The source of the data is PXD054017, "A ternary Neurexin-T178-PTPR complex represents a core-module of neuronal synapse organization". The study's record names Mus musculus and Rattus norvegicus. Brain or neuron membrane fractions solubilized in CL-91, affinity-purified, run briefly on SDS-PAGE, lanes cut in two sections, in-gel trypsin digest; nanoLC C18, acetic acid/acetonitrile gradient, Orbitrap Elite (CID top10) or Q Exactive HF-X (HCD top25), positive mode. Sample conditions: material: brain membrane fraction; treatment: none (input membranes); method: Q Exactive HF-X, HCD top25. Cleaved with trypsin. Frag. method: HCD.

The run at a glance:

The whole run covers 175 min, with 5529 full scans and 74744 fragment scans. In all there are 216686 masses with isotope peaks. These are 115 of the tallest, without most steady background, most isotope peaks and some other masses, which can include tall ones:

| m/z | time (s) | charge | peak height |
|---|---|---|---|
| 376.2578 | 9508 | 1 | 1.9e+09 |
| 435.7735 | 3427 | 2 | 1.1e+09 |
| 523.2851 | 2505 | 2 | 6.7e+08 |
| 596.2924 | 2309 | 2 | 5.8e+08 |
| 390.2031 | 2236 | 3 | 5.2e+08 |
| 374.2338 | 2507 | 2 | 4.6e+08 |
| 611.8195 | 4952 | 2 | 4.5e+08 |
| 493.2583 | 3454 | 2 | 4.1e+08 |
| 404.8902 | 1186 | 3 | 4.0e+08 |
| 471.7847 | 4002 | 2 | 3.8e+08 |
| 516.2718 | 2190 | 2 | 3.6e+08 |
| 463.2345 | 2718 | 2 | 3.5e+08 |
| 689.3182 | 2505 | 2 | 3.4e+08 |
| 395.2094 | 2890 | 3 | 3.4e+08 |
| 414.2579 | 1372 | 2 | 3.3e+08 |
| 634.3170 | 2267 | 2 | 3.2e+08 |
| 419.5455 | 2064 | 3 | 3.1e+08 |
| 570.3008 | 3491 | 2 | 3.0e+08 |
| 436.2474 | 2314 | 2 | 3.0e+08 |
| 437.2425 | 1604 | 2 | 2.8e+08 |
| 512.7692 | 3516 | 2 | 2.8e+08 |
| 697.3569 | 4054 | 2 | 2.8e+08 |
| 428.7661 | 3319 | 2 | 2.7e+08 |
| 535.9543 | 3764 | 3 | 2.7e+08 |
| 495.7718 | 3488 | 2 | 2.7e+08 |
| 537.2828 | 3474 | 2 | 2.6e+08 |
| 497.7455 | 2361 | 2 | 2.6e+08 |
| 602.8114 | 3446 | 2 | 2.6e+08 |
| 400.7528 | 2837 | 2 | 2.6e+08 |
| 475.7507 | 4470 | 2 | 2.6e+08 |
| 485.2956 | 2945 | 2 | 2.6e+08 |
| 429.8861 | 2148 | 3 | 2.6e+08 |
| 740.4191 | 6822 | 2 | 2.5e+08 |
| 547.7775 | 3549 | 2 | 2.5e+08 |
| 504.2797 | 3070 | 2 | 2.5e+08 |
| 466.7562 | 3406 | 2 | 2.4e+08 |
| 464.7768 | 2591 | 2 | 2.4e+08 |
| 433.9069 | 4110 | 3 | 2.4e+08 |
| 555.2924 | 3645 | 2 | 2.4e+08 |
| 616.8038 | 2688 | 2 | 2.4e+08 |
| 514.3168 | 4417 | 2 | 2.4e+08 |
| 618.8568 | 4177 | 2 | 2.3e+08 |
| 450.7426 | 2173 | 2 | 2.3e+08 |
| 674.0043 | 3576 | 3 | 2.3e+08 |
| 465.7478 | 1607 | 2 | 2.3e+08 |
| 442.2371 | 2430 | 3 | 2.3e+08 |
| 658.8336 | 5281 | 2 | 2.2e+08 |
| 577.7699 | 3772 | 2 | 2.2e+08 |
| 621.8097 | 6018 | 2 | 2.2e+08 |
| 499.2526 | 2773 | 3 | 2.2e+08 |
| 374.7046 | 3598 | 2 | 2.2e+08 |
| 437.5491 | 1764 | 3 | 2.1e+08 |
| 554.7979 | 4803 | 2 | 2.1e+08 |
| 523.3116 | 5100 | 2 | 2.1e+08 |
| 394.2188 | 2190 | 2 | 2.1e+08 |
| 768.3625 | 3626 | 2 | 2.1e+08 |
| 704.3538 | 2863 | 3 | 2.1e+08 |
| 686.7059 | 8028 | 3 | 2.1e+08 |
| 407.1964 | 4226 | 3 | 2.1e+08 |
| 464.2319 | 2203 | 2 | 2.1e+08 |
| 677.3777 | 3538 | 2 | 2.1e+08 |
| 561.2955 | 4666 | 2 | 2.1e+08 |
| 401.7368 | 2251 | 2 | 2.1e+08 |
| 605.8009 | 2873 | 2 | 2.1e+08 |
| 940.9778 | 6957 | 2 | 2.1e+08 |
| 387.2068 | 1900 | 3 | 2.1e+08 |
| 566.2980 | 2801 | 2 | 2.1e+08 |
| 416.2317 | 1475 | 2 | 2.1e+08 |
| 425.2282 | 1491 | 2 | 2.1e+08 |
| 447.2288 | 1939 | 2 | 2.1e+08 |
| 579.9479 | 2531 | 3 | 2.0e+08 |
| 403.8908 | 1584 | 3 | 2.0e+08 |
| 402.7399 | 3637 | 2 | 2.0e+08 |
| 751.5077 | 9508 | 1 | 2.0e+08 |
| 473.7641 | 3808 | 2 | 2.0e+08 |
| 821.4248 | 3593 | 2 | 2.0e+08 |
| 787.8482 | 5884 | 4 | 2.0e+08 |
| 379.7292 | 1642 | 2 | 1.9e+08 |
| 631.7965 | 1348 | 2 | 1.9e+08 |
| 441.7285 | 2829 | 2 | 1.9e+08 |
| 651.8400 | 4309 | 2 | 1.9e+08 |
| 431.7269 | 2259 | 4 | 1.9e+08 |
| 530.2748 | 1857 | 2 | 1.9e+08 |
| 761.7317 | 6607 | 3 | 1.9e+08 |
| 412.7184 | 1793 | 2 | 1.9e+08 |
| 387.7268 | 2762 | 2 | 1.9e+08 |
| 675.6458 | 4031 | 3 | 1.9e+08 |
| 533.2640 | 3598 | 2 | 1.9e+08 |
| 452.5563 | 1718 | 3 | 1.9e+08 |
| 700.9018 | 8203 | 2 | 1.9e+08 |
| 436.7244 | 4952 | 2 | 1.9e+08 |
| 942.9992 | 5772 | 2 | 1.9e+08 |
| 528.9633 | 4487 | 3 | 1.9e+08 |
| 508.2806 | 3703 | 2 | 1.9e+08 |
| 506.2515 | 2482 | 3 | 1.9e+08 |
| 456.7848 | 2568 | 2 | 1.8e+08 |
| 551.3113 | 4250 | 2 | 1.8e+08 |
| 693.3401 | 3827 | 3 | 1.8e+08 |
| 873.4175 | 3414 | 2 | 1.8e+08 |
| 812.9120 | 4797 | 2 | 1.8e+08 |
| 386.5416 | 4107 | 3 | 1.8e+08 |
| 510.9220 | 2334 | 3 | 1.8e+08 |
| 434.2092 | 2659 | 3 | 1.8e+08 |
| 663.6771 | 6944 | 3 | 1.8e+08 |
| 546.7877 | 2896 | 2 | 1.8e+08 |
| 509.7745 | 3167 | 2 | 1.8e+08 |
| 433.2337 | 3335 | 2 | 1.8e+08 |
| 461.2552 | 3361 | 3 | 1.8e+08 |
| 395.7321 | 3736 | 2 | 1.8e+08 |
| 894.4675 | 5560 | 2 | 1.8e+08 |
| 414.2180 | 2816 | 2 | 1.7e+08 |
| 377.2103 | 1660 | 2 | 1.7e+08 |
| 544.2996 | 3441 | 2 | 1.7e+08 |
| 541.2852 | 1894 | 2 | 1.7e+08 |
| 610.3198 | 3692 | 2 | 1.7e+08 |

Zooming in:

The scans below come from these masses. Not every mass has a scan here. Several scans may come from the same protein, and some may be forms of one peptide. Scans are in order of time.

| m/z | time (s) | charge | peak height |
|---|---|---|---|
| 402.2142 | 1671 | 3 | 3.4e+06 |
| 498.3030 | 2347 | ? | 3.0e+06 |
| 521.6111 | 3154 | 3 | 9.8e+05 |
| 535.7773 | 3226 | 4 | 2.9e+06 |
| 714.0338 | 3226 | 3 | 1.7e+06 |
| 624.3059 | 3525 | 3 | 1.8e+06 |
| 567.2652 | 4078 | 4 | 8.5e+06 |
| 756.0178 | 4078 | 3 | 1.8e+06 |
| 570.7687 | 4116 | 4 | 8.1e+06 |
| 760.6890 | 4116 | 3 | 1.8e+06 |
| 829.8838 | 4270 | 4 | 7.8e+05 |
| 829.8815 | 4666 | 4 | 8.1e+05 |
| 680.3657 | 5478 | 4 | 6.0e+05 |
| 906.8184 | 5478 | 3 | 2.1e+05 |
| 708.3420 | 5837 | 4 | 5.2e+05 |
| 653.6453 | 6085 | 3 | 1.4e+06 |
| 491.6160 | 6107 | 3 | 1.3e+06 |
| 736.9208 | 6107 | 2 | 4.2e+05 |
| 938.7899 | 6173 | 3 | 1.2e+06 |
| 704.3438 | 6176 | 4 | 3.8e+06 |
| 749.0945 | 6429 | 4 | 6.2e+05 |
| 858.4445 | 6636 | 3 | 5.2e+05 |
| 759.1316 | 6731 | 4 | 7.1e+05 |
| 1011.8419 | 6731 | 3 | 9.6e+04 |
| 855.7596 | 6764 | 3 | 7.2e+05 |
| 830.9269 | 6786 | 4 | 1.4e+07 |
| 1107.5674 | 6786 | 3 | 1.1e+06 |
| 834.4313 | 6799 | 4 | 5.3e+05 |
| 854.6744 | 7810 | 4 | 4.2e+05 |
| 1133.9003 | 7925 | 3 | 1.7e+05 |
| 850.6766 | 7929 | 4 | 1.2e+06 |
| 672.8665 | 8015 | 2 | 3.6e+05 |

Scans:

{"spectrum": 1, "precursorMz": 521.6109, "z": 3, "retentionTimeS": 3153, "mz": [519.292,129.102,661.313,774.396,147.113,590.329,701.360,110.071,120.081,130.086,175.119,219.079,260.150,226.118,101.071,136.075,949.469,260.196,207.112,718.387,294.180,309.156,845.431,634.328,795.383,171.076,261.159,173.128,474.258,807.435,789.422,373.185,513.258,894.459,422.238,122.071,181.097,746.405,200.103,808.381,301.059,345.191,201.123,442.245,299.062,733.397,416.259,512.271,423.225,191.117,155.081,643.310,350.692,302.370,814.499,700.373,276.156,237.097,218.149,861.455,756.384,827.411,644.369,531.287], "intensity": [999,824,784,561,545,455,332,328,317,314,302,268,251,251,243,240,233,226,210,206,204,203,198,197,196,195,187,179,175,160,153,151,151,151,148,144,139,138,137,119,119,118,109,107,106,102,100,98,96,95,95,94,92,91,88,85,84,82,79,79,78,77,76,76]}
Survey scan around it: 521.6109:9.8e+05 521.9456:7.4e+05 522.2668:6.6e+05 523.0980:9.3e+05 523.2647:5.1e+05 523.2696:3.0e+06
Fragment ions: 147.11 [y1], 294.18 [y2], 422.24 [y4], 519.29 [y5], 260.15 [y5(2+)], 590.33 [y6], 718.39 [y7], 789.42 [y8], 661.31 [b7], 774.40 [b8], 845.43 [b9], 423.23 [b9(2+)], 129.10 [y1-H2O], 130.09 [y1-NH3], 701.36 [y7-NH3], 756.38 [b8-H2O], 746.41 [a8], 155.08 [int PG], 200.10 [int AQ], 226.12 [int APG], 373.19 [int PGAF], 101.07 [immonium Q], 120.08 [immonium F]
Best match: KTTASGDLAQAPGAFK
P(correct): 0.99

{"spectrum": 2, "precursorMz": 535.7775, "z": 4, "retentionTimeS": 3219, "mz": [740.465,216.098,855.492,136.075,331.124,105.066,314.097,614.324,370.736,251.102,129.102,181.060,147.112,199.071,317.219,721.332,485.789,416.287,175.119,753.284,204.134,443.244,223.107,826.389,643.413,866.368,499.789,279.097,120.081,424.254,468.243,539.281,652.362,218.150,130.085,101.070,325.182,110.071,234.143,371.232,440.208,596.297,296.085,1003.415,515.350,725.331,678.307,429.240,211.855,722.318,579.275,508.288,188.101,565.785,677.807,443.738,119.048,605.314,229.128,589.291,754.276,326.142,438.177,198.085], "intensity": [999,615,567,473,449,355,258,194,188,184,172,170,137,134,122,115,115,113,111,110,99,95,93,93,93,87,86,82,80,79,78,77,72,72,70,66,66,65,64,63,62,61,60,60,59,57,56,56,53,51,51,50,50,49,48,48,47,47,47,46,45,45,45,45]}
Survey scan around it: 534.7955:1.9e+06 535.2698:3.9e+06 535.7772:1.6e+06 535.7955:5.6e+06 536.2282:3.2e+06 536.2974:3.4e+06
Fragment ions: 147.11 [y1], 234.14 [y2], 468.24 [y4], 596.30 [y5], 725.33 [y6], 826.39 [y7], 443.24 [b8(2+)], 499.79 [b9(2+)], 614.32 [b11(2+)], 129.10 [y1-H2O], 130.09 [y1-NH3], 579.28 [y5-NH3], 605.31 [b11-H2O(2+)], 101.07 [immonium Q], 120.08 [immonium F], 443.74 [b8(2+)+i]
Best match: LRDDKTGVIQTSTEQSFSK
P(correct): 0.90
Probably mixed in: SQDPGAVVLGK, 2+, precursor 535.80. Ions: 204.13 [y2], 216.10 [b2], 317.22 [y3], 331.12 [b3], 416.29 [y4], 515.35 [y5], 643.41 [y7], 740.47 [y8], 855.49 [y9]

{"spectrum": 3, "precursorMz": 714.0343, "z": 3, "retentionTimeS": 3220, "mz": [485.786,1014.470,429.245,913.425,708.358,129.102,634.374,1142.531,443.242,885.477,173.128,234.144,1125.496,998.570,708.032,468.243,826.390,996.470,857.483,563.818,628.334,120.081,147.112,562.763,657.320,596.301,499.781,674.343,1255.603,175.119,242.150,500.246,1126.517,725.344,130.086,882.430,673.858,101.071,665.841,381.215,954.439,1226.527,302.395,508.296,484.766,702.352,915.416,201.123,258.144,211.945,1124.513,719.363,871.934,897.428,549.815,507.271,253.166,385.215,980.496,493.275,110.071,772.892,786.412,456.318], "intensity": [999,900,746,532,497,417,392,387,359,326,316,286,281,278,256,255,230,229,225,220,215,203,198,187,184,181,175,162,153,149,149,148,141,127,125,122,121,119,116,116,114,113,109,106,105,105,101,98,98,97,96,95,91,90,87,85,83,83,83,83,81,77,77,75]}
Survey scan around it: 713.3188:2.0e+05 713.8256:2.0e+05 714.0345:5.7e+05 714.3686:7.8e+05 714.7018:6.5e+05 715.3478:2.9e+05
Same neutral mass as scan 2, at another charge and at about the same time. Recurring here: that scan's b8(2+), b9(2+), y1, y2, y4, y5, y6 and y7.
Fragment ions: 147.11 [y1], 234.14 [y2], 381.22 [y3], 468.24 [y4], 596.30 [y5], 725.34 [y6], 826.39 [y7], 913.43 [y8], 1014.47 [y9], 1142.53 [y10], 1255.60 [y11], 385.22 [b3], 500.25 [b4], 628.33 [b5], 786.41 [b7], 885.48 [b8], 443.24 [b8(2+)], 998.57 [b9], 499.78 [b9(2+)], 563.82 [b10(2+)], 772.89 [b14(2+)], 129.10 [y1-H2O], 130.09 [y1-NH3], 996.47 [y9-H2O], 1124.51 [y10-H2O], 1125.50 [y10-NH3], 562.76 [y10-H2O(2+)], 253.17 [b2-NH3], 871.93 [b16-NH3(2+)], 857.48 [a8], 708.03 [parent-H2O(3+)], 242.15 [int IQ], 258.14 [int TGV], 101.07 [immonium Q], 120.08 [immonium F], 708.36 [parent-H2O(3+)+i], 1126.52 [y10-NH3+i]
Best match: LRDDKTGVIQTSTEQSFSK
P(correct): 0.99

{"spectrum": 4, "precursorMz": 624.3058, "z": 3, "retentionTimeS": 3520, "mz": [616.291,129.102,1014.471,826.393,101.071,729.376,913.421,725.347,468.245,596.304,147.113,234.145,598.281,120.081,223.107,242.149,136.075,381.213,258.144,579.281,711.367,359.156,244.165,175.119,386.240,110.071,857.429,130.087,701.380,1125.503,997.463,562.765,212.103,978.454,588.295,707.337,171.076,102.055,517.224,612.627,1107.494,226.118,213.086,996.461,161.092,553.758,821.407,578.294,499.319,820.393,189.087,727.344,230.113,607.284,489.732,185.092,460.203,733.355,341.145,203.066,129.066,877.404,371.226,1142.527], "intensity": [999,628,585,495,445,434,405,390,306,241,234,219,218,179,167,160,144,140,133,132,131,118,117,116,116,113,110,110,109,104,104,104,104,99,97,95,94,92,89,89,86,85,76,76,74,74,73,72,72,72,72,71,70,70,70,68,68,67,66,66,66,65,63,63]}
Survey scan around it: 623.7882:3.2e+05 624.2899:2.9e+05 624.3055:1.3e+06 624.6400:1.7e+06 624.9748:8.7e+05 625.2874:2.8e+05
Against scan 2, the neutral mass is about 269.19 Da lighter. The peaks in common include that scan's y1, y2, y4, y5, y6 and y7.
Fragment ions: 147.11 [y1], 234.15 [y2], 381.21 [y3], 468.25 [y4], 596.30 [y5], 725.35 [y6], 826.39 [y7], 913.42 [y8], 1014.47 [y9], 1142.53 [y10], 359.16 [b3], 460.20 [b4], 517.22 [b5], 616.29 [b6], 729.38 [b7], 857.43 [b8], 129.10 [y1-H2O], 130.09 [y1-NH3], 578.29 [y5-H2O], 579.28 [y5-NH3], 707.34 [y6-H2O], 996.46 [y9-H2O], 1125.50 [y10-NH3], 562.77 [y10-H2O(2+)], 341.15 [b3-H2O], 171.08 [b3-H2O(2+)], 598.28 [b6-H2O], 711.37 [b7-H2O], 203.07 [a2], 588.30 [a6], 701.38 [a7], 161.09 [int TS-CO], 189.09 [int TS], 212.10 [int QT-H2O], 230.11 [int QT], 242.15 [int IQ], 258.14 [int TGV], 371.23 [int TGVI], 386.24 [int KTGV], 101.07 [immonium Q], 102.06 [immonium E], 120.08 [immonium F]
Best match: DDKTGVIQTSTEQSFSK
P(correct): 0.99

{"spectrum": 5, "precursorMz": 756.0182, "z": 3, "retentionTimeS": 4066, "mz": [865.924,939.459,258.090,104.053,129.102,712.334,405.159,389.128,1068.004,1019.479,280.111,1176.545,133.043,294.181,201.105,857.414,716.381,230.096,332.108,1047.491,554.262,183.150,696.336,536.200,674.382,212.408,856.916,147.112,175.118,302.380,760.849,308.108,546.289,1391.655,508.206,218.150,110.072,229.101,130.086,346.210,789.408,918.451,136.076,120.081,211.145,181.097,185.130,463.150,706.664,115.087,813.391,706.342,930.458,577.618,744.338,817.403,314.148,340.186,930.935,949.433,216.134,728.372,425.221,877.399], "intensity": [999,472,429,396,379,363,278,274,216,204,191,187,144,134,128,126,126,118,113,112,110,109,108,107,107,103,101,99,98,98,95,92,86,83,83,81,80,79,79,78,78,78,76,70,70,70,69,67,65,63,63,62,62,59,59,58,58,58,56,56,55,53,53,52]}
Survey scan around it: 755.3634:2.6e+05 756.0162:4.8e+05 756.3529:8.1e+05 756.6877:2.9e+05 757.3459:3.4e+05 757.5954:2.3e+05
Fragment ions: 147.11 [y1], 218.15 [y2], 346.21 [y3], 546.29 [y5], 674.38 [y6], 789.41 [y7], 918.45 [y8], 1047.49 [y9], 1176.55 [y10], 1391.66 [y12], 696.34 [y12(2+)], 760.85 [y13(2+)], 817.40 [y14(2+)], 865.92 [y15(2+)], 939.46 [y16(2+)], 1019.48 [y17(2+)], 1068.00 [y18(2+)], 712.33 [y18(3+)], 229.10 [b2], 389.13 [b3], 536.20 [b4], 129.10 [y1-H2O], 130.09 [y1-NH3], 856.92 [y15-H2O(2+)], 857.41 [y15-NH3(2+)], 930.46 [y16-H2O(2+)], 930.94 [y16-NH3(2+)], 201.11 [a2], 508.21 [a4], 183.15 [int PI-CO], 211.15 [int PI], 216.13 [int SK], 230.10 [int PC(+57.02)-CO], 258.09 [int PC(+57.02)], 280.11 [int C(+57.02)F-CO], 308.11 [int C(+57.02)F], 340.19 [int PIE], 405.16 [int PC(+57.02)F], 744.34 [int PC(+57.02)FPIE], 104.05 [immonium M], 120.08 [immonium F], 133.04 [immonium C(cam)]
Best match: MPC(+57.02)FPIESKEEEDKAEQAK
P(correct): 0.99

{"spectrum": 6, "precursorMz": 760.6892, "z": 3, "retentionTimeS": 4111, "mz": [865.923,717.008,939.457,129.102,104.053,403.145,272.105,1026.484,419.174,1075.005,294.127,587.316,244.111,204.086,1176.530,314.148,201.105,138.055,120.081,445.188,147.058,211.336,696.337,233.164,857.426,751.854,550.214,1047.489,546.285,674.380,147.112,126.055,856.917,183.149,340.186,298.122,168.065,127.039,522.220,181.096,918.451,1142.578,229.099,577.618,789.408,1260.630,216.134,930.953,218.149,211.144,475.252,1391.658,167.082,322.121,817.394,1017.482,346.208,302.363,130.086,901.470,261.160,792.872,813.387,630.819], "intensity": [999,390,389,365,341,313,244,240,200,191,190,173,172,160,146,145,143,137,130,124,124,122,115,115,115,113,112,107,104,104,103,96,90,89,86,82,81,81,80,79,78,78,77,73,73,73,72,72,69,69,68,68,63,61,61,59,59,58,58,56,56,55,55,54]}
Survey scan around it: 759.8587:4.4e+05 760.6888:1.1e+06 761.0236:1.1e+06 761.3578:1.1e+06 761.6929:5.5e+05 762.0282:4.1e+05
Against scan 5, the neutral mass is about 14.01 Da heavier. The peaks in common include scan 5's y8, y9, y10, y12, y12(2+), y14(2+), y15(2+) and y16(2+). Moved by the same mass, divided by the ion's charge: scan 5's b3 to 403.15, b4 to 550.21, y17(2+) to 1026.48, y18(2+) to 1075.01, y18(3+) to 717.01.
Fragment ions: 147.11 [y1], 218.15 [y2], 346.21 [y3], 475.25 [y4], 546.29 [y5], 674.38 [y6], 789.41 [y7], 918.45 [y8], 1047.49 [y9], 1176.53 [y10], 1391.66 [y12], 696.34 [y12(2+)], 817.39 [y14(2+)], 865.92 [y15(2+)], 939.46 [y16(2+)], 1026.48 [y17(2+)], 1075.01 [y18(2+)], 717.01 [y18(3+)], 229.10 [b2], 403.15 [b3], 550.21 [b4], 129.10 [y1-H2O], 130.09 [y1-NH3], 751.85 [y13-H2O(2+)], 856.92 [y15-H2O(2+)], 930.95 [y16-NH3(2+)], 1017.48 [y17-H2O(2+)], 201.11 [a2], 522.22 [a4], 183.15 [int PI-CO], 211.14 [int PI], 216.13 [int SK], 244.11 [int PC(+71.04)-CO], 272.11 [int PC(+71.04)], 294.13 [int C(+71.04)F-CO], 322.12 [int C(+71.04)F], 340.19 [int PIE], 419.17 [int PC(+71.04)F], 104.05 [immonium M], 120.08 [immonium F], 857.43 [y15-H2O(2+)+i]
Best match: MPC(+71.04)FPIESKEEEDKAEQAK
P(correct): 0.90

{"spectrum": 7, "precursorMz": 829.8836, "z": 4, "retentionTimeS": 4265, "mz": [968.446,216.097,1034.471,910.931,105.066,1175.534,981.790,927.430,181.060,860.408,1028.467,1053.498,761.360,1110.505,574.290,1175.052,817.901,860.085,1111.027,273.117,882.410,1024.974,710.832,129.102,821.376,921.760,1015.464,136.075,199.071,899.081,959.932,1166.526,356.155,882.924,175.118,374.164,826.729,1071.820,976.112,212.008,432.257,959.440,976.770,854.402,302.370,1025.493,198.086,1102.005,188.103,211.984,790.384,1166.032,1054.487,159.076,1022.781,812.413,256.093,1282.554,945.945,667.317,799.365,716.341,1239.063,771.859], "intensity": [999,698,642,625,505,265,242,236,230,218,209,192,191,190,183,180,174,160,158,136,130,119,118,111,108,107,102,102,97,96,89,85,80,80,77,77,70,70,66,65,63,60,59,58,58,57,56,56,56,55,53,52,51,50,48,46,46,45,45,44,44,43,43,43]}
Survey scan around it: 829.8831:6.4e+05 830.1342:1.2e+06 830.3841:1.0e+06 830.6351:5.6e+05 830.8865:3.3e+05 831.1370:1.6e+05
Fragment ions: 175.12 [y1], 432.26 [y4], 761.36 [y7], 574.29 [y10(2+)], 667.32 [y12(2+)], 710.83 [y13(2+)], 817.90 [y15(2+)], 882.41 [y16(2+)], 910.93 [y17(2+)], 1024.97 [y19(2+)], 1053.50 [y20(2+)], 1110.51 [y21(2+)], 1175.05 [y22(2+)], 1239.06 [y23(2+)], 860.09 [y24(3+)], 927.43 [y26(3+)], 981.79 [y27(3+)], 1015.46 [y28(3+)], 1034.47 [y29(3+)], 216.10 [b2], 273.12 [b3], 374.16 [b4], 968.45 [b9], 959.44 [y18-H2O(2+)], 959.93 [y18-NH3(2+)], 1102.01 [y21-NH3(2+)], 1166.03 [y22-H2O(2+)], 1166.53 [y22-NH3(2+)], 198.09 [b2-H2O], 199.07 [b2-NH3], 256.09 [b3-NH3], 356.16 [b4-H2O], 188.10 [a2], 159.08 [int GT], 136.08 [immonium Y], 860.41 [y24(3+)+i], 882.92 [y16(2+)+i], 1025.49 [y19(2+)+i]
Best match: SQGTYSDTKENGIN(+0.98)GELTSADRETAEEVSAR
P(correct): 0.90

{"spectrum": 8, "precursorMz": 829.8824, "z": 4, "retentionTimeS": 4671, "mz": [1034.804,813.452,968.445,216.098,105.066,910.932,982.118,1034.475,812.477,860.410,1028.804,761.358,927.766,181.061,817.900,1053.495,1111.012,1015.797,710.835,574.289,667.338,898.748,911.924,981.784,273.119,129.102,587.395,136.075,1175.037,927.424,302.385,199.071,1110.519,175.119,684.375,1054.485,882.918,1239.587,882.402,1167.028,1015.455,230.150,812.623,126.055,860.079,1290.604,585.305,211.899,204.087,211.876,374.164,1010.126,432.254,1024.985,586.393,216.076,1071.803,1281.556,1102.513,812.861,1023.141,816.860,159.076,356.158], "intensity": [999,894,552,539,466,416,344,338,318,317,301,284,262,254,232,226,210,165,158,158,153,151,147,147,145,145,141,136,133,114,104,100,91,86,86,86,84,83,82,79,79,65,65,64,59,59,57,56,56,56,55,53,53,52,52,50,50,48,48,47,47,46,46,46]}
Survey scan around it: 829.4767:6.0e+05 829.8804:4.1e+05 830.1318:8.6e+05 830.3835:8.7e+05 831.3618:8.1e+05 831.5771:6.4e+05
The same precursor as scan 7, but 7 min later. The peaks in common include that scan's y20(2+), y21(2+), y22(2+), y24(3+), y26(3+), y27(3+), y28(3+) and y29(3+).
Fragment ions: 175.12 [y1], 432.25 [y4], 574.29 [y10(2+)], 710.84 [y13(2+)], 817.90 [y15(2+)], 910.93 [y17(2+)], 1024.99 [y19(2+)], 1053.50 [y20(2+)], 1110.52 [y21(2+)], 1175.04 [y22(2+)], 860.08 [y24(3+)], 927.42 [y26(3+)], 981.78 [y27(3+)], 1015.46 [y28(3+)], 1034.48 [y29(3+)], 216.10 [b2], 273.12 [b3], 374.16 [b4], 199.07 [b2-NH3], 356.16 [b4-H2O], 159.08 [int GT], 230.15 [int TK], 136.08 [immonium Y], 927.77 [y26(3+)+i], 982.12 [y27(3+)+i], 1015.80 [y28(3+)+i], 1034.80 [y29(3+)+i], 1111.01 [y21(2+)+i]
Best match: SQGTYSDTKENGIN(+0.98)GELTSADRETAEEVSAR
P(correct): 0.95

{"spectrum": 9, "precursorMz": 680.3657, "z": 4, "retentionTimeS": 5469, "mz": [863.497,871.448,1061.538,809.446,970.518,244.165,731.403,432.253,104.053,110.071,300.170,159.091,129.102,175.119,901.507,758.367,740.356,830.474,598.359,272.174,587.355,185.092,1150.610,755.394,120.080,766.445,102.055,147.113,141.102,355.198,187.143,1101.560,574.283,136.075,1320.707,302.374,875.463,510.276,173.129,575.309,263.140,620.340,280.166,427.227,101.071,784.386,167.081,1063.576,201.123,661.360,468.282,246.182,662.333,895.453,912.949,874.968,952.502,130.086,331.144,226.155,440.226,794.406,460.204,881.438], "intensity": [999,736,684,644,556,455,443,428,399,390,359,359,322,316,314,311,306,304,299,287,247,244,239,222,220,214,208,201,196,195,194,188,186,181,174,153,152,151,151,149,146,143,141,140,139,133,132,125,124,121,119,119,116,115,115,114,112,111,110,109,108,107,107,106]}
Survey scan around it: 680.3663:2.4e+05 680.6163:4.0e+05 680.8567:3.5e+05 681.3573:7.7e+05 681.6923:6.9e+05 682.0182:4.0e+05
Fragment ions: 147.11 [y1], 244.17 [y2], 598.36 [y5], 766.45 [y7], 863.50 [y8], 432.25 [y8(2+)], 1063.58 [y10], 355.20 [y10(3+)], 1150.61 [y11], 1320.71 [y13], 809.45 [y16(2+)], 874.97 [y17(2+)], 574.28 [b5], 758.37 [b7], 871.45 [b8], 970.52 [b9], 1101.56 [b10], 129.10 [y1-H2O], 130.09 [y1-NH3], 226.16 [y2-H2O], 120.08 [b2-H2O(2+)], 427.23 [b4-H2O], 740.36 [b7-H2O], 952.50 [b9-H2O], 167.08 [int PS-H2O], 173.13 [int SI-CO], 185.09 [int PS], 201.12 [int SI], 468.28 [int PSIGL], 620.34 [int PPAPKE], 101.07 [immonium Q], 102.06 [immonium E], 104.05 [immonium M], 875.46 [y17(2+)+i]
Best match: KQSTEPSIVMPSIGLSAEPPAPKEPK
P(correct): 0.99

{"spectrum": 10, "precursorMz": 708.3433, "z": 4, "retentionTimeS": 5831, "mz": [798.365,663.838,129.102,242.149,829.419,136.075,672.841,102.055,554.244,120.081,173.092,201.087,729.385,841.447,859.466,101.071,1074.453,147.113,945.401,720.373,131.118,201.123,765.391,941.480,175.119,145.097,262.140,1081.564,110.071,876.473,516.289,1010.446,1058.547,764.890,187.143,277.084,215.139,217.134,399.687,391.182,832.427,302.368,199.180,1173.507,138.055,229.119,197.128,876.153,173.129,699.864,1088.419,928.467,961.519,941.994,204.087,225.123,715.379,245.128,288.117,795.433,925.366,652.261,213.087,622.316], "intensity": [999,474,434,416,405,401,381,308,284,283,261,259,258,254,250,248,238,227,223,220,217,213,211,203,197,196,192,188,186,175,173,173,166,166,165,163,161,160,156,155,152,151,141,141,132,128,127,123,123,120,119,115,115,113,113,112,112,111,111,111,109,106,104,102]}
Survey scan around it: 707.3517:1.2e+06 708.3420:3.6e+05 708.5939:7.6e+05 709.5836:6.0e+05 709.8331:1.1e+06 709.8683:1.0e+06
Fragment ions: 147.11 [y1], 262.14 [y2], 391.18 [y3], 554.24 [y4], 798.37 [y6], 399.69 [y6(2+)], 945.40 [y7], 1074.45 [y8], 1173.51 [y9], 173.09 [b2], 288.12 [b3], 622.32 [b13(2+)], 672.84 [b14(2+)], 729.39 [b15(2+)], 829.42 [b17(2+)], 129.10 [y1-H2O], 1010.45 [y8-CH4SO], 663.84 [b14-H2O(2+)], 720.37 [b15-H2O(2+)], 145.10 [a2], 187.14 [int TI-CO], 197.13 [int TI-H2O], 201.09 [int AE], 201.12 [int EV-CO], 215.14 [int TI], 217.13 [int PF-CO], 229.12 [int EV], 245.13 [int PF], 277.08 [int EM(+15.99)], 652.26 [int PFYED], 102.06 [immonium E], 120.08 [immonium F], 136.08 [immonium Y]
Best match: TADKNKLEGAGSATIAEVEM(+15.99)PFYEDK
P(correct): 0.99

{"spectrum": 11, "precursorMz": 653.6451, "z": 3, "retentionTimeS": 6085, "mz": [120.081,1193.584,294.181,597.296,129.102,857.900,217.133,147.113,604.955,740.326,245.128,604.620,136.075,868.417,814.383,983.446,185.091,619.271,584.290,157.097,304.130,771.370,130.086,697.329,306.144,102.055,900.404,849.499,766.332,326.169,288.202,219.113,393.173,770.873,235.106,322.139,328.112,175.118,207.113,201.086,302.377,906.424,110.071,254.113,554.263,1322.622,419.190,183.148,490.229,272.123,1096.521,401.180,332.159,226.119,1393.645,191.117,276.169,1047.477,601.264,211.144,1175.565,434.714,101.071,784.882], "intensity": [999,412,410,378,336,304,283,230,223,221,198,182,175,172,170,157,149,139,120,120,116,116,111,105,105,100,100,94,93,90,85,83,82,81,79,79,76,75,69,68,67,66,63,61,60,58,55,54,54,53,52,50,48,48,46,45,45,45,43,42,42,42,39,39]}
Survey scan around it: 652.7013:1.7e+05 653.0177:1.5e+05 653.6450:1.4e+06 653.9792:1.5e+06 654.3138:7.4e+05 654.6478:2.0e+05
Fragment ions: 147.11 [y1], 294.18 [y2], 554.26 [y4], 740.33 [y6], 868.42 [y7], 434.71 [y7(2+)], 983.45 [y8], 1096.52 [y9], 1193.58 [y10], 597.30 [y10(2+)], 1322.62 [y11], 1393.65 [y12], 697.33 [y12(2+)], 770.87 [y13(2+)], 814.38 [y14(2+)], 857.90 [y15(2+)], 906.42 [y16(2+)], 604.62 [y16(3+)], 245.13 [b2], 332.16 [b3], 419.19 [b4], 766.33 [b7], 129.10 [y1-H2O], 130.09 [y1-NH3], 276.17 [y2-H2O], 1175.57 [y10-H2O], 401.18 [b4-H2O], 217.13 [a2], 157.10 [int PS-CO], 183.15 [int PL-CO], 185.09 [int PS], 191.12 [int FA-CO], 201.09 [int AE], 207.11 [int SF-CO], 211.14 [int PL], 219.11 [int FA], 235.11 [int SF], 254.11 [int PSS-H2O], 272.12 [int PSS], 304.13 [int SSF-H2O], 306.14 [int SFA], 322.14 [int SSF], 326.17 [int PLD], 393.17 [int SSFA], 490.23 [int PSSFA], 619.27 [int PSSFAE], 102.06 [immonium E], 120.08 [immonium F], 604.96 [y16(3+)+i], 771.37 [y13(2+)+i]
Best match: FPSSFAEPLDKGEMEFK
P(correct): 0.99

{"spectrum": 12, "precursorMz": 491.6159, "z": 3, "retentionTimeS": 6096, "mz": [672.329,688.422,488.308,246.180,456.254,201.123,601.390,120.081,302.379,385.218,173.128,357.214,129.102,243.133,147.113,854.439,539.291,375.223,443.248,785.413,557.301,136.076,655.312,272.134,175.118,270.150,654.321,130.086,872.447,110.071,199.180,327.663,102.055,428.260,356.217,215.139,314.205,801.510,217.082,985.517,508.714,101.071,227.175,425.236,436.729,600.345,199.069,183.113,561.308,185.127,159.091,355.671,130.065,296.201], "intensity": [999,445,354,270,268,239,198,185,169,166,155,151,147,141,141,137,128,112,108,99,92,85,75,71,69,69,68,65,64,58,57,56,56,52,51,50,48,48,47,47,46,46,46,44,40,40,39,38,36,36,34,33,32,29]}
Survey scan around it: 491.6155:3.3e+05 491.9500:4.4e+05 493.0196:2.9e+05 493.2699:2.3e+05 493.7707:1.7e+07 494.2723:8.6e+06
Fragment ions: 147.11 [y1], 246.18 [y2], 375.22 [y3], 488.31 [y4], 601.39 [y5], 688.42 [y6], 801.51 [y7], 272.13 [b2], 385.22 [b3], 456.25 [b4], 557.30 [b5], 672.33 [b6], 785.41 [b7], 872.45 [b8], 436.73 [b8(2+)], 985.52 [b9], 129.10 [y1-H2O], 130.09 [y1-NH3], 357.21 [y3-H2O], 539.29 [b5-H2O], 270.15 [b5-H2O(2+)], 654.32 [b6-H2O], 327.66 [b6-H2O(2+)], 854.44 [b8-H2O], 428.26 [a4], 173.13 [int LS-CO], 183.11 [int LS-H2O], 185.13 [int LA], 199.07 [int TD-H2O], 199.18 [int LI-CO], 201.12 [int LS], 215.14 [int IE-CO], 217.08 [int TD], 227.18 [int LI], 243.13 [int IE], 296.20 [int LSL-H2O], 314.21 [int LSL], 356.22 [int LIE], 443.25 [int SLIE], 102.06 [immonium E]
Best match: RDLATDLSLIEVK
P(correct): 0.99

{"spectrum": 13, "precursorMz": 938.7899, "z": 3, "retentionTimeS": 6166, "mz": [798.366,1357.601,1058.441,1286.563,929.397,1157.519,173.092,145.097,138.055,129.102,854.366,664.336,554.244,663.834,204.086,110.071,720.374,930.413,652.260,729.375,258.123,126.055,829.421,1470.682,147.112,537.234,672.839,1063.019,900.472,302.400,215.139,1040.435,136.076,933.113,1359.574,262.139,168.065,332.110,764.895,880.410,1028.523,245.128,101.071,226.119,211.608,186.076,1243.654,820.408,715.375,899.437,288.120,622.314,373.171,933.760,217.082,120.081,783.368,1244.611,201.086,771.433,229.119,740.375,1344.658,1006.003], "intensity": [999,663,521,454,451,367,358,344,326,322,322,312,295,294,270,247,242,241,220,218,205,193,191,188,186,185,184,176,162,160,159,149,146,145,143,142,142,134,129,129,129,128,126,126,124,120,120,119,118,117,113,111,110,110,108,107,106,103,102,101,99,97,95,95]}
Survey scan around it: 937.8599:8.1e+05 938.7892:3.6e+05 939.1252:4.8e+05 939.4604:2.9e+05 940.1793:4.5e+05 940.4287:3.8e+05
Compared with scan 10, this peptide measures about 16.00 Da lighter. Recurring here: that scan's b13(2+), b14(2+), b15(2+), b17(2+), y1, y2, y4 and y6. Shifted by that mass: scan 10's y7 to 929.40, y8 to 1058.44, y9 to 1157.52.
Fragment ions: 147.11 [y1], 262.14 [y2], 554.24 [y4], 798.37 [y6], 929.40 [y7], 1058.44 [y8], 1157.52 [y9], 1286.56 [y10], 1357.60 [y11], 1470.68 [y12], 173.09 [b2], 288.12 [b3], 771.43 [b7], 900.47 [b8], 1028.52 [b10], 1243.65 [b13], 622.31 [b13(2+)], 1344.66 [b14], 672.84 [b14(2+)], 729.38 [b15(2+)], 764.90 [b16(2+)], 829.42 [b17(2+)], 129.10 [y1-H2O], 373.17 [y3-H2O], 1040.44 [y8-H2O], 663.83 [b14-H2O(2+)], 664.34 [b14-NH3(2+)], 720.37 [b15-H2O(2+)], 820.41 [b17-H2O(2+)], 145.10 [a2], 933.11 [parent-NH3(3+)], 201.09 [int AE], 215.14 [int TI], 229.12 [int EV], 245.13 [int PF], 537.23 [int PFYE], 652.26 [int PFYED], 120.08 [immonium F], 136.08 [immonium Y], 930.41 [y7+i]
Best match: TADKNKLEGAGSATIAEVEMPFYEDK
P(correct): 0.99

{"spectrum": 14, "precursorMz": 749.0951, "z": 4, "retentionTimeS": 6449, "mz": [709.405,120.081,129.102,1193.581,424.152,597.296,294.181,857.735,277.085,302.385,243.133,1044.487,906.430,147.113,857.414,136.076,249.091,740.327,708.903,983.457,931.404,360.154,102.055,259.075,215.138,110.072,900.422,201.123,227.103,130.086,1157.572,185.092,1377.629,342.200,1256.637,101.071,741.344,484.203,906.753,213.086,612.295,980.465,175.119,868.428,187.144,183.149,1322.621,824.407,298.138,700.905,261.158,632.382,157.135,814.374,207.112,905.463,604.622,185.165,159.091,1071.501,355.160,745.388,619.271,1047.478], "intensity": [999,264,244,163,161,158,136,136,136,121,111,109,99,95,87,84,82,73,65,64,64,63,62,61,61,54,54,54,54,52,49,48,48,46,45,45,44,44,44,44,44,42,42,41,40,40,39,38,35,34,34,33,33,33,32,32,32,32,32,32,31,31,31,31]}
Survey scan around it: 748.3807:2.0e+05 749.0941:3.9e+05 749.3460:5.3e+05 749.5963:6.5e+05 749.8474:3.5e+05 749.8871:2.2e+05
Against scan 11, this peptide measures about 1034.44 Da heavier. Recurring here: that scan's y7, y8, y10, y10(2+), y11, y14(2+), y16(2+) and y16(3+).
Fragment ions: 147.11 [y1], 294.18 [y2], 740.33 [y6], 868.43 [y7], 983.46 [y8], 1193.58 [y10], 597.30 [y10(2+)], 1322.62 [y11], 814.37 [y14(2+)], 906.43 [y16(2+)], 604.62 [y16(3+)], 857.41 [y22(3+)], 277.09 [b2], 424.15 [b3], 129.10 [y1-H2O], 130.09 [y1-NH3], 213.09 [b2-CH4SO], 259.08 [b2-H2O], 360.15 [b3-CH4SO], 249.09 [a2], 298.14 [int AEP], 355.16 [int PEQ], 484.20 [int PEQE], 612.30 [int PEQEK], 619.27 [int PSSFAE], 101.07 [immonium Q], 102.06 [immonium E], 120.08 [immonium F], 857.74 [y22(3+)+i]
Best match: M(+15.99)EFPEQEKFPSSFAEPLDKGEMEFK
P(correct): 0.99

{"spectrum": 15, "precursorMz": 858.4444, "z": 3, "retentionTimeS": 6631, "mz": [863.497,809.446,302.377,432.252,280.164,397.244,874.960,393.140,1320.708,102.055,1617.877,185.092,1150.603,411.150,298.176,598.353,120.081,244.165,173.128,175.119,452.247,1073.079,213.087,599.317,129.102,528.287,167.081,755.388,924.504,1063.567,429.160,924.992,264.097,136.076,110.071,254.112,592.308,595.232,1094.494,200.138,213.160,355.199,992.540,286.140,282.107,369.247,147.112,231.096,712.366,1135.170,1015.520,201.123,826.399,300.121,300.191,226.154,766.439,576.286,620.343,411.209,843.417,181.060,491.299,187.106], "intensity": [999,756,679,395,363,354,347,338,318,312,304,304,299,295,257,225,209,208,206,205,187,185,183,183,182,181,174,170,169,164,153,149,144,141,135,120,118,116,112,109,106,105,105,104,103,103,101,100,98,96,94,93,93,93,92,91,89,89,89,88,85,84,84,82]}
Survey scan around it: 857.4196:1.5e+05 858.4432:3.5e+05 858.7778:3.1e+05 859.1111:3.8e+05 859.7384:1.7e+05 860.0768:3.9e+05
Against scan 9, this peptide measures about 145.12 Da lighter. Recurring here: that scan's y7, y8, y8(2+), y10, y11, y13, y16(2+) and y17(2+). Moved by the same mass: scan 9's b5 to 429.16 (b4 here).
Fragment ions: 147.11 [y1], 244.17 [y2], 187.11 [y3(2+)], 598.35 [y5], 766.44 [y7], 863.50 [y8], 432.25 [y8(2+)], 992.54 [y9], 1063.57 [y10], 1150.60 [y11], 1320.71 [y13], 1617.88 [y16], 809.45 [y16(2+)], 874.96 [y17(2+)], 924.50 [y18(2+)], 1073.08 [y21(2+)], 300.12 [b3], 429.16 [b4], 129.10 [y1-H2O], 226.15 [y2-H2O], 355.20 [y3-H2O], 181.06 [b2-H2O], 282.11 [b3-H2O], 411.15 [b4-H2O], 595.23 [b6-H2O], 167.08 [int PS-H2O], 173.13 [int SI-CO], 185.09 [int PS], 201.12 [int SI], 213.09 [int TE-H2O], 213.16 [int IV], 231.10 [int TE], 280.16 [int PSI-H2O], 298.18 [int PSI], 300.19 [int SIV], 397.24 [int PSIV], 452.25 [int PKEP], 491.30 [int PPAPK], 528.29 [int PSIVM], 620.34 [int PPAPKE], 102.06 [immonium E], 924.99 [y18(2+)+i]
Best match: (-17.03)-QSTEPSIVMPSIGLSAEPPAPKEPK
P(correct): 0.99

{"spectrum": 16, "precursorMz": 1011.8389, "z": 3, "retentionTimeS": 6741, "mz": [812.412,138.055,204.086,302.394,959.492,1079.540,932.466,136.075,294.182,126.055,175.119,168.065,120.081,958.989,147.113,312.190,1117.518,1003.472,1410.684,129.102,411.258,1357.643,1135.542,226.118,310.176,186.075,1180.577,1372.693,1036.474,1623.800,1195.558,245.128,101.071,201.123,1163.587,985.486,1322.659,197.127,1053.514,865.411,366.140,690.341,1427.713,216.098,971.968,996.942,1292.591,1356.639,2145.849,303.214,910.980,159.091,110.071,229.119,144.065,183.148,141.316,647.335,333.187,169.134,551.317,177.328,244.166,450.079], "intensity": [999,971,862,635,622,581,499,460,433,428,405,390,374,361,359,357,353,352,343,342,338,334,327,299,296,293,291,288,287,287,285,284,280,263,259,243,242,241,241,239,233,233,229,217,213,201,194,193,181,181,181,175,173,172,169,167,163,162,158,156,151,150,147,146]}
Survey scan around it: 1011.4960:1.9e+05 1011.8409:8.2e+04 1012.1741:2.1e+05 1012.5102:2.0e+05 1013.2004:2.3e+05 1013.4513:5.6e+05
Fragment ions: 147.11 [y1], 303.21 [y2], 932.47 [y8], 1079.54 [y9], 1180.58 [y10], 690.34 [y12(2+)], 1623.80 [y14], 812.41 [y14(2+)], 958.99 [y17(2+)], 229.12 [b2], 1117.52 [b10], 1410.68 [b13], 129.10 [y1-H2O], 1163.59 [y10-NH3], 1135.54 [y20-NH3(2+)], 1053.51 [b10-CH4SO], 1357.64 [b25-NH3(2+)], 201.12 [a2], 294.18 [int PPV], 101.07 [immonium Q], 120.08 [immonium F], 959.49 [y17(2+)+i]
Best match: DLQGM(+15.99)EGEKLPPVPFAQTFGTNLEDRK
P(correct): 0.90

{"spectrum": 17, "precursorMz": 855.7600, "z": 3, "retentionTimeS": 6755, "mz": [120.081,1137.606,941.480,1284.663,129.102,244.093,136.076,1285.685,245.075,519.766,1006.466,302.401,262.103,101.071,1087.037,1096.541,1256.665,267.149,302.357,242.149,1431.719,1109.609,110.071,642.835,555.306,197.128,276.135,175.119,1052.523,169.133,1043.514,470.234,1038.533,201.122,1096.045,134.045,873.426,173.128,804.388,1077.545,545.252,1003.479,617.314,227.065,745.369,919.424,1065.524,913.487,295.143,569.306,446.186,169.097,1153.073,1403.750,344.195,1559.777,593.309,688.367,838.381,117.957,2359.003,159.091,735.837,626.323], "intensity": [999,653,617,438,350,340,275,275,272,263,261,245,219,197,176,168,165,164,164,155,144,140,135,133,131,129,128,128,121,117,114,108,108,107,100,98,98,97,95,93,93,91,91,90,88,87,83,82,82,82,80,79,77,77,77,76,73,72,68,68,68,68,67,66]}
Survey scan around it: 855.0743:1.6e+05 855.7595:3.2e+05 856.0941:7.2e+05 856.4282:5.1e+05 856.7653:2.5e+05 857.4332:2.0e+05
Fragment ions: 134.05 [y1], 262.10 [y2], 804.39 [y7], 919.42 [y8], 1006.47 [y9], 470.23 [b5], 626.32 [b6], 941.48 [b9], 1038.53 [b10], 519.77 [b10(2+)], 1137.61 [b11], 569.31 [b11(2+)], 1284.66 [b12], 642.84 [b12(2+)], 1431.72 [b13], 1559.78 [b14], 1052.52 [b19(2+)], 1096.05 [b20(2+)], 244.09 [y2-H2O], 245.08 [y2-NH3], 169.10 [b2-H2O], 1043.51 [b19-H2O(2+)], 1087.04 [b20-H2O(2+)], 913.49 [a9], 1109.61 [a11], 1256.67 [a12], 1403.75 [a13], 169.13 [int PV-CO], 173.13 [int SL-CO], 197.13 [int PV], 201.12 [int SL], 242.15 [int LQ], 267.15 [int FF-CO], 276.14 [int FQ], 295.14 [int FF], 344.20 [int PVF], 446.19 [int SDDK], 101.07 [immonium Q], 120.08 [immonium F], 1096.54 [b20(2+)+i], 1285.69 [b12+i]
Best match: VSEGPRPFAPVFFQSDDKVSLQD
P(correct): 0.99

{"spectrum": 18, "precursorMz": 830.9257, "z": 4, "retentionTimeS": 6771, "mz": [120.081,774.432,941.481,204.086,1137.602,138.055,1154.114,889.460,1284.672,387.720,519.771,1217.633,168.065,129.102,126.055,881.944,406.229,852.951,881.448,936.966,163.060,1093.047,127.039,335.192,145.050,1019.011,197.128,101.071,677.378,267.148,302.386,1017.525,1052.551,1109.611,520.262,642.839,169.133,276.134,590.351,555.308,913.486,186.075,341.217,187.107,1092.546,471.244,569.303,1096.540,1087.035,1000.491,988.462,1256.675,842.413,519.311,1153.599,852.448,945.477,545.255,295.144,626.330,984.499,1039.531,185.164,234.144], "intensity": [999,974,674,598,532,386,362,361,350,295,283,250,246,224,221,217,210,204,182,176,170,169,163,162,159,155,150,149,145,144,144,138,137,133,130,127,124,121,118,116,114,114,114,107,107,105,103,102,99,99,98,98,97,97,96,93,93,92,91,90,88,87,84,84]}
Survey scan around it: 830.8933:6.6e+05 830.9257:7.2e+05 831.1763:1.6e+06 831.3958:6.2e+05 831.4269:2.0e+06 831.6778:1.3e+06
Against scan 17, this peptide measures about 755.42 Da heavier. The peaks in common include that scan's b6, b9, b10(2+), b11, b11(2+), b12 and b12(2+). Shifted by that mass: scan 17's y1 to 889.46 (y9 here), y2 to 1017.53 (y10 here).
Fragment ions: 234.14 [y2], 335.19 [y3], 406.23 [y4], 519.31 [y5], 590.35 [y6], 677.38 [y7], 774.43 [y8], 387.72 [y8(2+)], 889.46 [y9], 1017.53 [y10], 1217.63 [y12], 945.48 [y18(2+)], 1019.01 [y19(2+)], 1092.55 [y20(2+)], 187.11 [b2], 626.33 [b6], 941.48 [b9], 471.24 [b9(2+)], 519.77 [b10(2+)], 1137.60 [b11], 569.30 [b11(2+)], 1284.67 [b12], 642.84 [b12(2+)], 129.10 [y1-H2O], 1000.49 [y10-NH3], 936.97 [y18-NH3(2+)], 1087.04 [b20-H2O(2+)], 913.49 [a9], 1109.61 [a11], 1256.68 [a12], 169.13 [int PV-CO], 197.13 [int PV], 267.15 [int FF-CO], 276.13 [int FQ], 295.14 [int FF], 101.07 [immonium Q], 120.08 [immonium F], 1093.05 [y20(2+)+i]
Best match: VSEGPRPFAPVFFQSDDKVSLQDPSALATSK
P(correct): 0.99

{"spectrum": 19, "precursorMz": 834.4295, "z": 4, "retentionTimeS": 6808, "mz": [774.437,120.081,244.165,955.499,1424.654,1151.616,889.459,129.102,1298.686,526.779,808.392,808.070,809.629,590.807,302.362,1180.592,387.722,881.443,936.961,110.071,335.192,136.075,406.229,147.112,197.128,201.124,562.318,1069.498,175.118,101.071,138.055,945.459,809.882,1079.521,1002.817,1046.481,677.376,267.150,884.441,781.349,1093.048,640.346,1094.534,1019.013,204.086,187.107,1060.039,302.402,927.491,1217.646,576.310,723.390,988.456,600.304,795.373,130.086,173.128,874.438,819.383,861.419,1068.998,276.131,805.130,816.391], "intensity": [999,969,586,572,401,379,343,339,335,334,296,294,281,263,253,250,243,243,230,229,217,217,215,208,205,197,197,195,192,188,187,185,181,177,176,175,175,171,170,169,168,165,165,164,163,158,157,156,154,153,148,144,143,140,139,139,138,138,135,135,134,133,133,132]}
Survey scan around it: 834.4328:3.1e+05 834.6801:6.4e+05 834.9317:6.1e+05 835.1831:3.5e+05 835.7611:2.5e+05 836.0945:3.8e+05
Fragment ions: 147.11 [y1], 335.19 [y3], 406.23 [y4], 677.38 [y7], 774.44 [y8], 387.72 [y8(2+)], 889.46 [y9], 1217.65 [y12], 881.44 [y17(2+)], 945.46 [y18(2+)], 1019.01 [y19(2+)], 187.11 [b2], 640.35 [b6], 955.50 [b9], 526.78 [b10(2+)], 1151.62 [b11], 576.31 [b11(2+)], 1298.69 [b12], 723.39 [b13(2+)], 129.10 [y1-H2O], 130.09 [y1-NH3], 600.30 [y12-H2O(2+)], 936.96 [b17-H2O(2+)], 1094.53 [b20-NH3(2+)], 927.49 [a9], 173.13 [int SL-CO], 197.13 [int PV], 201.12 [int SL], 276.13 [int FQ], 101.07 [immonium Q], 120.08 [immonium F]
Best match: VSE(+14.02)GPRPFAPVFFQSDDKVSLQDPSALATSK
P(correct): 0.50
Other contenders: VSEGPR(+14.02)PFAPVFFQSDDKVSLQDPSALATSK - 0.40
The fragments leave the site open.

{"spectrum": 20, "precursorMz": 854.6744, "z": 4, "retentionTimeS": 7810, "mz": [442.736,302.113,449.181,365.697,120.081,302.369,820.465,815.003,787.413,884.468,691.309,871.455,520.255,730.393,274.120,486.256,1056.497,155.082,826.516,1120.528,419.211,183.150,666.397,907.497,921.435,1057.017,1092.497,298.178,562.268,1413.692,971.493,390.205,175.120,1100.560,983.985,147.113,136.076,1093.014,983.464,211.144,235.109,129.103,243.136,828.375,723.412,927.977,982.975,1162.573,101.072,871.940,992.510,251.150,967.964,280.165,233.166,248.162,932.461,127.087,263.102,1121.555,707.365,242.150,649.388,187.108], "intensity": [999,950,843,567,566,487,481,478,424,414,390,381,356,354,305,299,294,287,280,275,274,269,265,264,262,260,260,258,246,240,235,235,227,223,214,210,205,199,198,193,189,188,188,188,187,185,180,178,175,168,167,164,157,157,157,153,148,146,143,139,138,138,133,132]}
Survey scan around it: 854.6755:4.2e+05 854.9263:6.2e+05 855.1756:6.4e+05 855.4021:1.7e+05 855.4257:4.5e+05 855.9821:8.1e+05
Fragment ions: 175.12 [y1], 419.21 [y3], 520.26 [y4], 730.39 [y6], 365.70 [y6(2+)], 787.41 [y7], 884.47 [y8], 442.74 [y8(2+)], 971.49 [y9], 486.26 [y9(2+)], 302.11 [b2], 449.18 [b3], 562.27 [b4], 691.31 [b5], 666.40 [y6-CH4SO], 723.41 [y7-CH4SO], 820.47 [y8-CH4SO], 907.50 [y9-CH4SO], 274.12 [a2], 127.09 [int PG-CO], 155.08 [int PG], 183.15 [int PI-CO], 211.14 [int PI], 242.15 [int GLA], 243.14 [int IE], 280.17 [int PIS-H2O], 298.18 [int PIS], 390.21 [int FIE], 120.08 [immonium F]
Best match: DWFIEMPTESKKDEWGLAAPISPGPLTPM(+15.99)R
P(correct): 0.90

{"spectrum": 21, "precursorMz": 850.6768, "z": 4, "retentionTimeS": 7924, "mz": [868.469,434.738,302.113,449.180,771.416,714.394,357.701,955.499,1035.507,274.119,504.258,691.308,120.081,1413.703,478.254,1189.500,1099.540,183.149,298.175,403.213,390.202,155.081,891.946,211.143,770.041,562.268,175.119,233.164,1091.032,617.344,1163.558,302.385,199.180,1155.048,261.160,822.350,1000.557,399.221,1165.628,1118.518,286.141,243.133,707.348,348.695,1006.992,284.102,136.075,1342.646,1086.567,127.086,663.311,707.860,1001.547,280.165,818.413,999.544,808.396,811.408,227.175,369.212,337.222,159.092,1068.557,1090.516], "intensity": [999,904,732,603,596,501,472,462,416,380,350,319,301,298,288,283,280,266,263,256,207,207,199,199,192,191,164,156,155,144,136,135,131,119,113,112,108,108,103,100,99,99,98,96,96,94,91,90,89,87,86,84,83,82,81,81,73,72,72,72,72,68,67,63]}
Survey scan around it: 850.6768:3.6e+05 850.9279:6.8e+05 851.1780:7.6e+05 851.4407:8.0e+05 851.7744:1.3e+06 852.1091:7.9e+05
Relative to scan 20, this peptide measures about 15.99 Da lighter. Shared peaks include that scan's b2, b3, b4, b5 and y1. Moved by the same mass, divided by the ion's charge: scan 20's y3 to 403.21, y4 to 504.26, y6 to 714.39, y6(2+) to 357.70, y7 to 771.42.
Fragment ions: 175.12 [y1], 403.21 [y3], 504.26 [y4], 617.34 [y5], 714.39 [y6], 357.70 [y6(2+)], 771.42 [y7], 868.47 [y8], 434.74 [y8(2+)], 955.50 [y9], 478.25 [y9(2+)], 1165.63 [y11], 302.11 [b2], 449.18 [b3], 562.27 [b4], 691.31 [b5], 822.35 [b6], 348.70 [y6-H2O(2+)], 284.10 [b2-H2O], 274.12 [a2], 663.31 [a5], 127.09 [int PG-CO], 155.08 [int PG], 183.15 [int PI-CO], 211.14 [int PI], 233.16 [int FI-CO], 243.13 [int IE], 261.16 [int FI], 280.17 [int PIS-H2O], 298.18 [int PIS], 369.21 [int APIS], 390.20 [int FIE], 120.08 [immonium F], 159.09 [immonium W]
Best match: DWFIEMPTESKKDEWGLAAPISPGPLTPMR
P(correct): 0.99

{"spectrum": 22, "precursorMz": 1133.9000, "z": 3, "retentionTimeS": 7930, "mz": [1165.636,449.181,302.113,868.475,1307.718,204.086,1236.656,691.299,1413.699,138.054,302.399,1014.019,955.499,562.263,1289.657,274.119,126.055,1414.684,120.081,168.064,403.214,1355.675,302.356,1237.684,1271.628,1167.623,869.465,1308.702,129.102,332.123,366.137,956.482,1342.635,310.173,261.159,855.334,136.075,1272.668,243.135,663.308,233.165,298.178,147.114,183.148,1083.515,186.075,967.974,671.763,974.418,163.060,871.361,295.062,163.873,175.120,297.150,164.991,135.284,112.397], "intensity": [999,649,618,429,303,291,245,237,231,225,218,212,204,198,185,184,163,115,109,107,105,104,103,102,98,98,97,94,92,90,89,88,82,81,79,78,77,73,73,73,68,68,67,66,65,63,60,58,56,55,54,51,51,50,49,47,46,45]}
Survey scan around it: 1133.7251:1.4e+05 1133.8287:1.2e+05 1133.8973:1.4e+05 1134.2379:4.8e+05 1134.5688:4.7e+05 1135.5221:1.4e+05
Same neutral mass as scan 21, in a different charge state and at about the same time. Recurring here: scan 21's b3, b4, b5, y1, y3, y8, y9 and y11.
Fragment ions: 175.12 [y1], 403.21 [y3], 868.48 [y8], 955.50 [y9], 1165.64 [y11], 1236.66 [y12], 1307.72 [y13], 1289.66 [y24(2+)], 302.11 [b2], 449.18 [b3], 562.26 [b4], 691.30 [b5], 274.12 [a2], 663.31 [a5], 233.17 [int FI-CO], 243.14 [int IE], 261.16 [int FI], 298.18 [int PIS], 120.08 [immonium F], 869.47 [y8+i], 1308.70 [y13+i]
Best match: DWFIEMPTESKKDEWGLAAPISPGPLTPMR
P(correct): 0.90

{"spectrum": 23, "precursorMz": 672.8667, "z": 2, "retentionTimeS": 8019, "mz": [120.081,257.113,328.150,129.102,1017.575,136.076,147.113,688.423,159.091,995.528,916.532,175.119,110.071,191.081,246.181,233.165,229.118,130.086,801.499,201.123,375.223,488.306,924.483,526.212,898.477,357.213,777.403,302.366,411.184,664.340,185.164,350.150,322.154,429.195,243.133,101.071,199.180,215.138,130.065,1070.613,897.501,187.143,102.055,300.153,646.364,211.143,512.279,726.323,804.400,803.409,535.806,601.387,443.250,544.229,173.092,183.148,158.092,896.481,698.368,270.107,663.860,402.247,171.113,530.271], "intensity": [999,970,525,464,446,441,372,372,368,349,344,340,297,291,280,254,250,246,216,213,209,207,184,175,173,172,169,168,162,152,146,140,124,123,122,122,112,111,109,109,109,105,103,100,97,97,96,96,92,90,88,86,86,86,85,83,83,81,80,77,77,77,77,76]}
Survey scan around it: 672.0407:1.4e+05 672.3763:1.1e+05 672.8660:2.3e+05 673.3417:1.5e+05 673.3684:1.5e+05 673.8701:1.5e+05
Relative to scan 12, this peptide measures about 128.11 Da lighter. Recurring here: that scan's y1, y2, y3, y4, y5, y6 and y7. Shifted by that mass: that scan's b3 to 257.11 (b2 here), b4 to 328.15 (b3 here), b5 to 429.20 (b4 here).
Fragment ions: 147.11 [y1], 246.18 [y2], 375.22 [y3], 488.31 [y4], 601.39 [y5], 688.42 [y6], 801.50 [y7], 916.53 [y8], 1017.58 [y9], 257.11 [b2], 328.15 [b3], 429.20 [b4], 129.10 [y1-H2O], 130.09 [y1-NH3], 357.21 [y3-H2O], 1070.61 [y10-H2O], 535.81 [y10-H2O(2+)], 411.18 [b4-H2O], 526.21 [b5-H2O], 726.32 [b7-H2O], 229.12 [a2], 300.15 [a3], 663.86 [parent-H2O(2+)], 173.09 [int AT], 201.12 [int LS], 215.14 [int IE-CO], 243.13 [int IE], 443.25 [int SLIE], 102.06 [immonium E]
Best match: (+27.99)-DLATDLSLIEVK
P(correct): 0.90

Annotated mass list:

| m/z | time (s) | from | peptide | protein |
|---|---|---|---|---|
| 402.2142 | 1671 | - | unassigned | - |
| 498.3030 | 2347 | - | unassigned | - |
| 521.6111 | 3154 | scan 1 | KTTASGDLAQAPGAFK | a variant or close relative of Map2 |
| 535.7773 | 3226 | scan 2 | LRDDKTGVIQTSTEQSFSK | Map2 |
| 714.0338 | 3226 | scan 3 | LRDDKTGVIQTSTEQSFSK | Map2 |
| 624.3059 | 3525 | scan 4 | DDKTGVIQTSTEQSFSK | Map2 |
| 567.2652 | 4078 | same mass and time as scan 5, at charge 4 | MPC(+57.02)FPIESKEEEDKAEQAK | Map2 |
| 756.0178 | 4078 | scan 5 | MPC(+57.02)FPIESKEEEDKAEQAK | Map2 |
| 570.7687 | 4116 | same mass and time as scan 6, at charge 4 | MPC(+71.04)FPIESKEEEDKAEQAK | Map2 |
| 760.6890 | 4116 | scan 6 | MPC(+71.04)FPIESKEEEDKAEQAK | Map2 |
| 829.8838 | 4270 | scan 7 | SQGTYSDTKENGIN(+0.98)GELTSADRETAEEVSAR | Map2 |
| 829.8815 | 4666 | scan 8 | SQGTYSDTKENGIN(+0.98)GELTSADRETAEEVSAR | Map2 |
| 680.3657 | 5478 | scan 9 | KQSTEPSIVMPSIGLSAEPPAPKEPK | Map2 |
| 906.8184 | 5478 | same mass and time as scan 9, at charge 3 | KQSTEPSIVMPSIGLSAEPPAPKEPK | Map2 |
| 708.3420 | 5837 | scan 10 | TADKNKLEGAGSATIAEVEM(+15.99)PFYEDK | Map2 |
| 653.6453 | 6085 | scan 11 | FPSSFAEPLDKGEMEFK | Map2 |
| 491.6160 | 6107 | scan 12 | RDLATDLSLIEVK | Map2 |
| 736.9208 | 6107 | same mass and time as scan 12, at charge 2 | RDLATDLSLIEVK | Map2 |
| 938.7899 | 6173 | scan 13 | TADKNKLEGAGSATIAEVEMPFYEDK | Map2 |
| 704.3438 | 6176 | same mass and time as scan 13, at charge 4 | TADKNKLEGAGSATIAEVEMPFYEDK | Map2 |
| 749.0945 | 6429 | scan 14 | M(+15.99)EFPEQEKFPSSFAEPLDKGEMEFK | Map2 |
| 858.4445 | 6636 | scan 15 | (-17.03)-QSTEPSIVMPSIGLSAEPPAPKEPK | Map2 |
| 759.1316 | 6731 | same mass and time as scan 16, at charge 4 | DLQGM(+15.99)EGEKLPPVPFAQTFGTNLEDRK | Map2 |
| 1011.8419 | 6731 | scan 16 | DLQGM(+15.99)EGEKLPPVPFAQTFGTNLEDRK | Map2 |
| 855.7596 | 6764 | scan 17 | VSEGPRPFAPVFFQSDDKVSLQD | Map2 |
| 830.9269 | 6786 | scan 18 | VSEGPRPFAPVFFQSDDKVSLQDPSALATSK | Map2 |
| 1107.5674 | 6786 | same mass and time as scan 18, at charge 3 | VSEGPRPFAPVFFQSDDKVSLQDPSALATSK | Map2 |
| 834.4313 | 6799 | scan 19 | VSE(+14.02)GPRPFAPVFFQSDDKVSLQDPSALATSK (site uncertain) | Map2 |
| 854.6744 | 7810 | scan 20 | DWFIEMPTESKKDEWGLAAPISPGPLTPM(+15.99)R | Map2 |
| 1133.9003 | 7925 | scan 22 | DWFIEMPTESKKDEWGLAAPISPGPLTPMR | Map2 |
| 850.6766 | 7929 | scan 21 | DWFIEMPTESKKDEWGLAAPISPGPLTPMR | Map2 |
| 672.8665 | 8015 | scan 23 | (+27.99)-DLATDLSLIEVK | Map2 |

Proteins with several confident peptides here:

- Scans 1, 2, 3, 4, 5, 6, 7, 8, 9, 10, 11, 12, 13, 14, 15, 16, 17, 18, 19, 20, 21, 22 and 23: 16 peptides of Microtubule-associated protein 2 (Map2, P20357) or of its close relatives.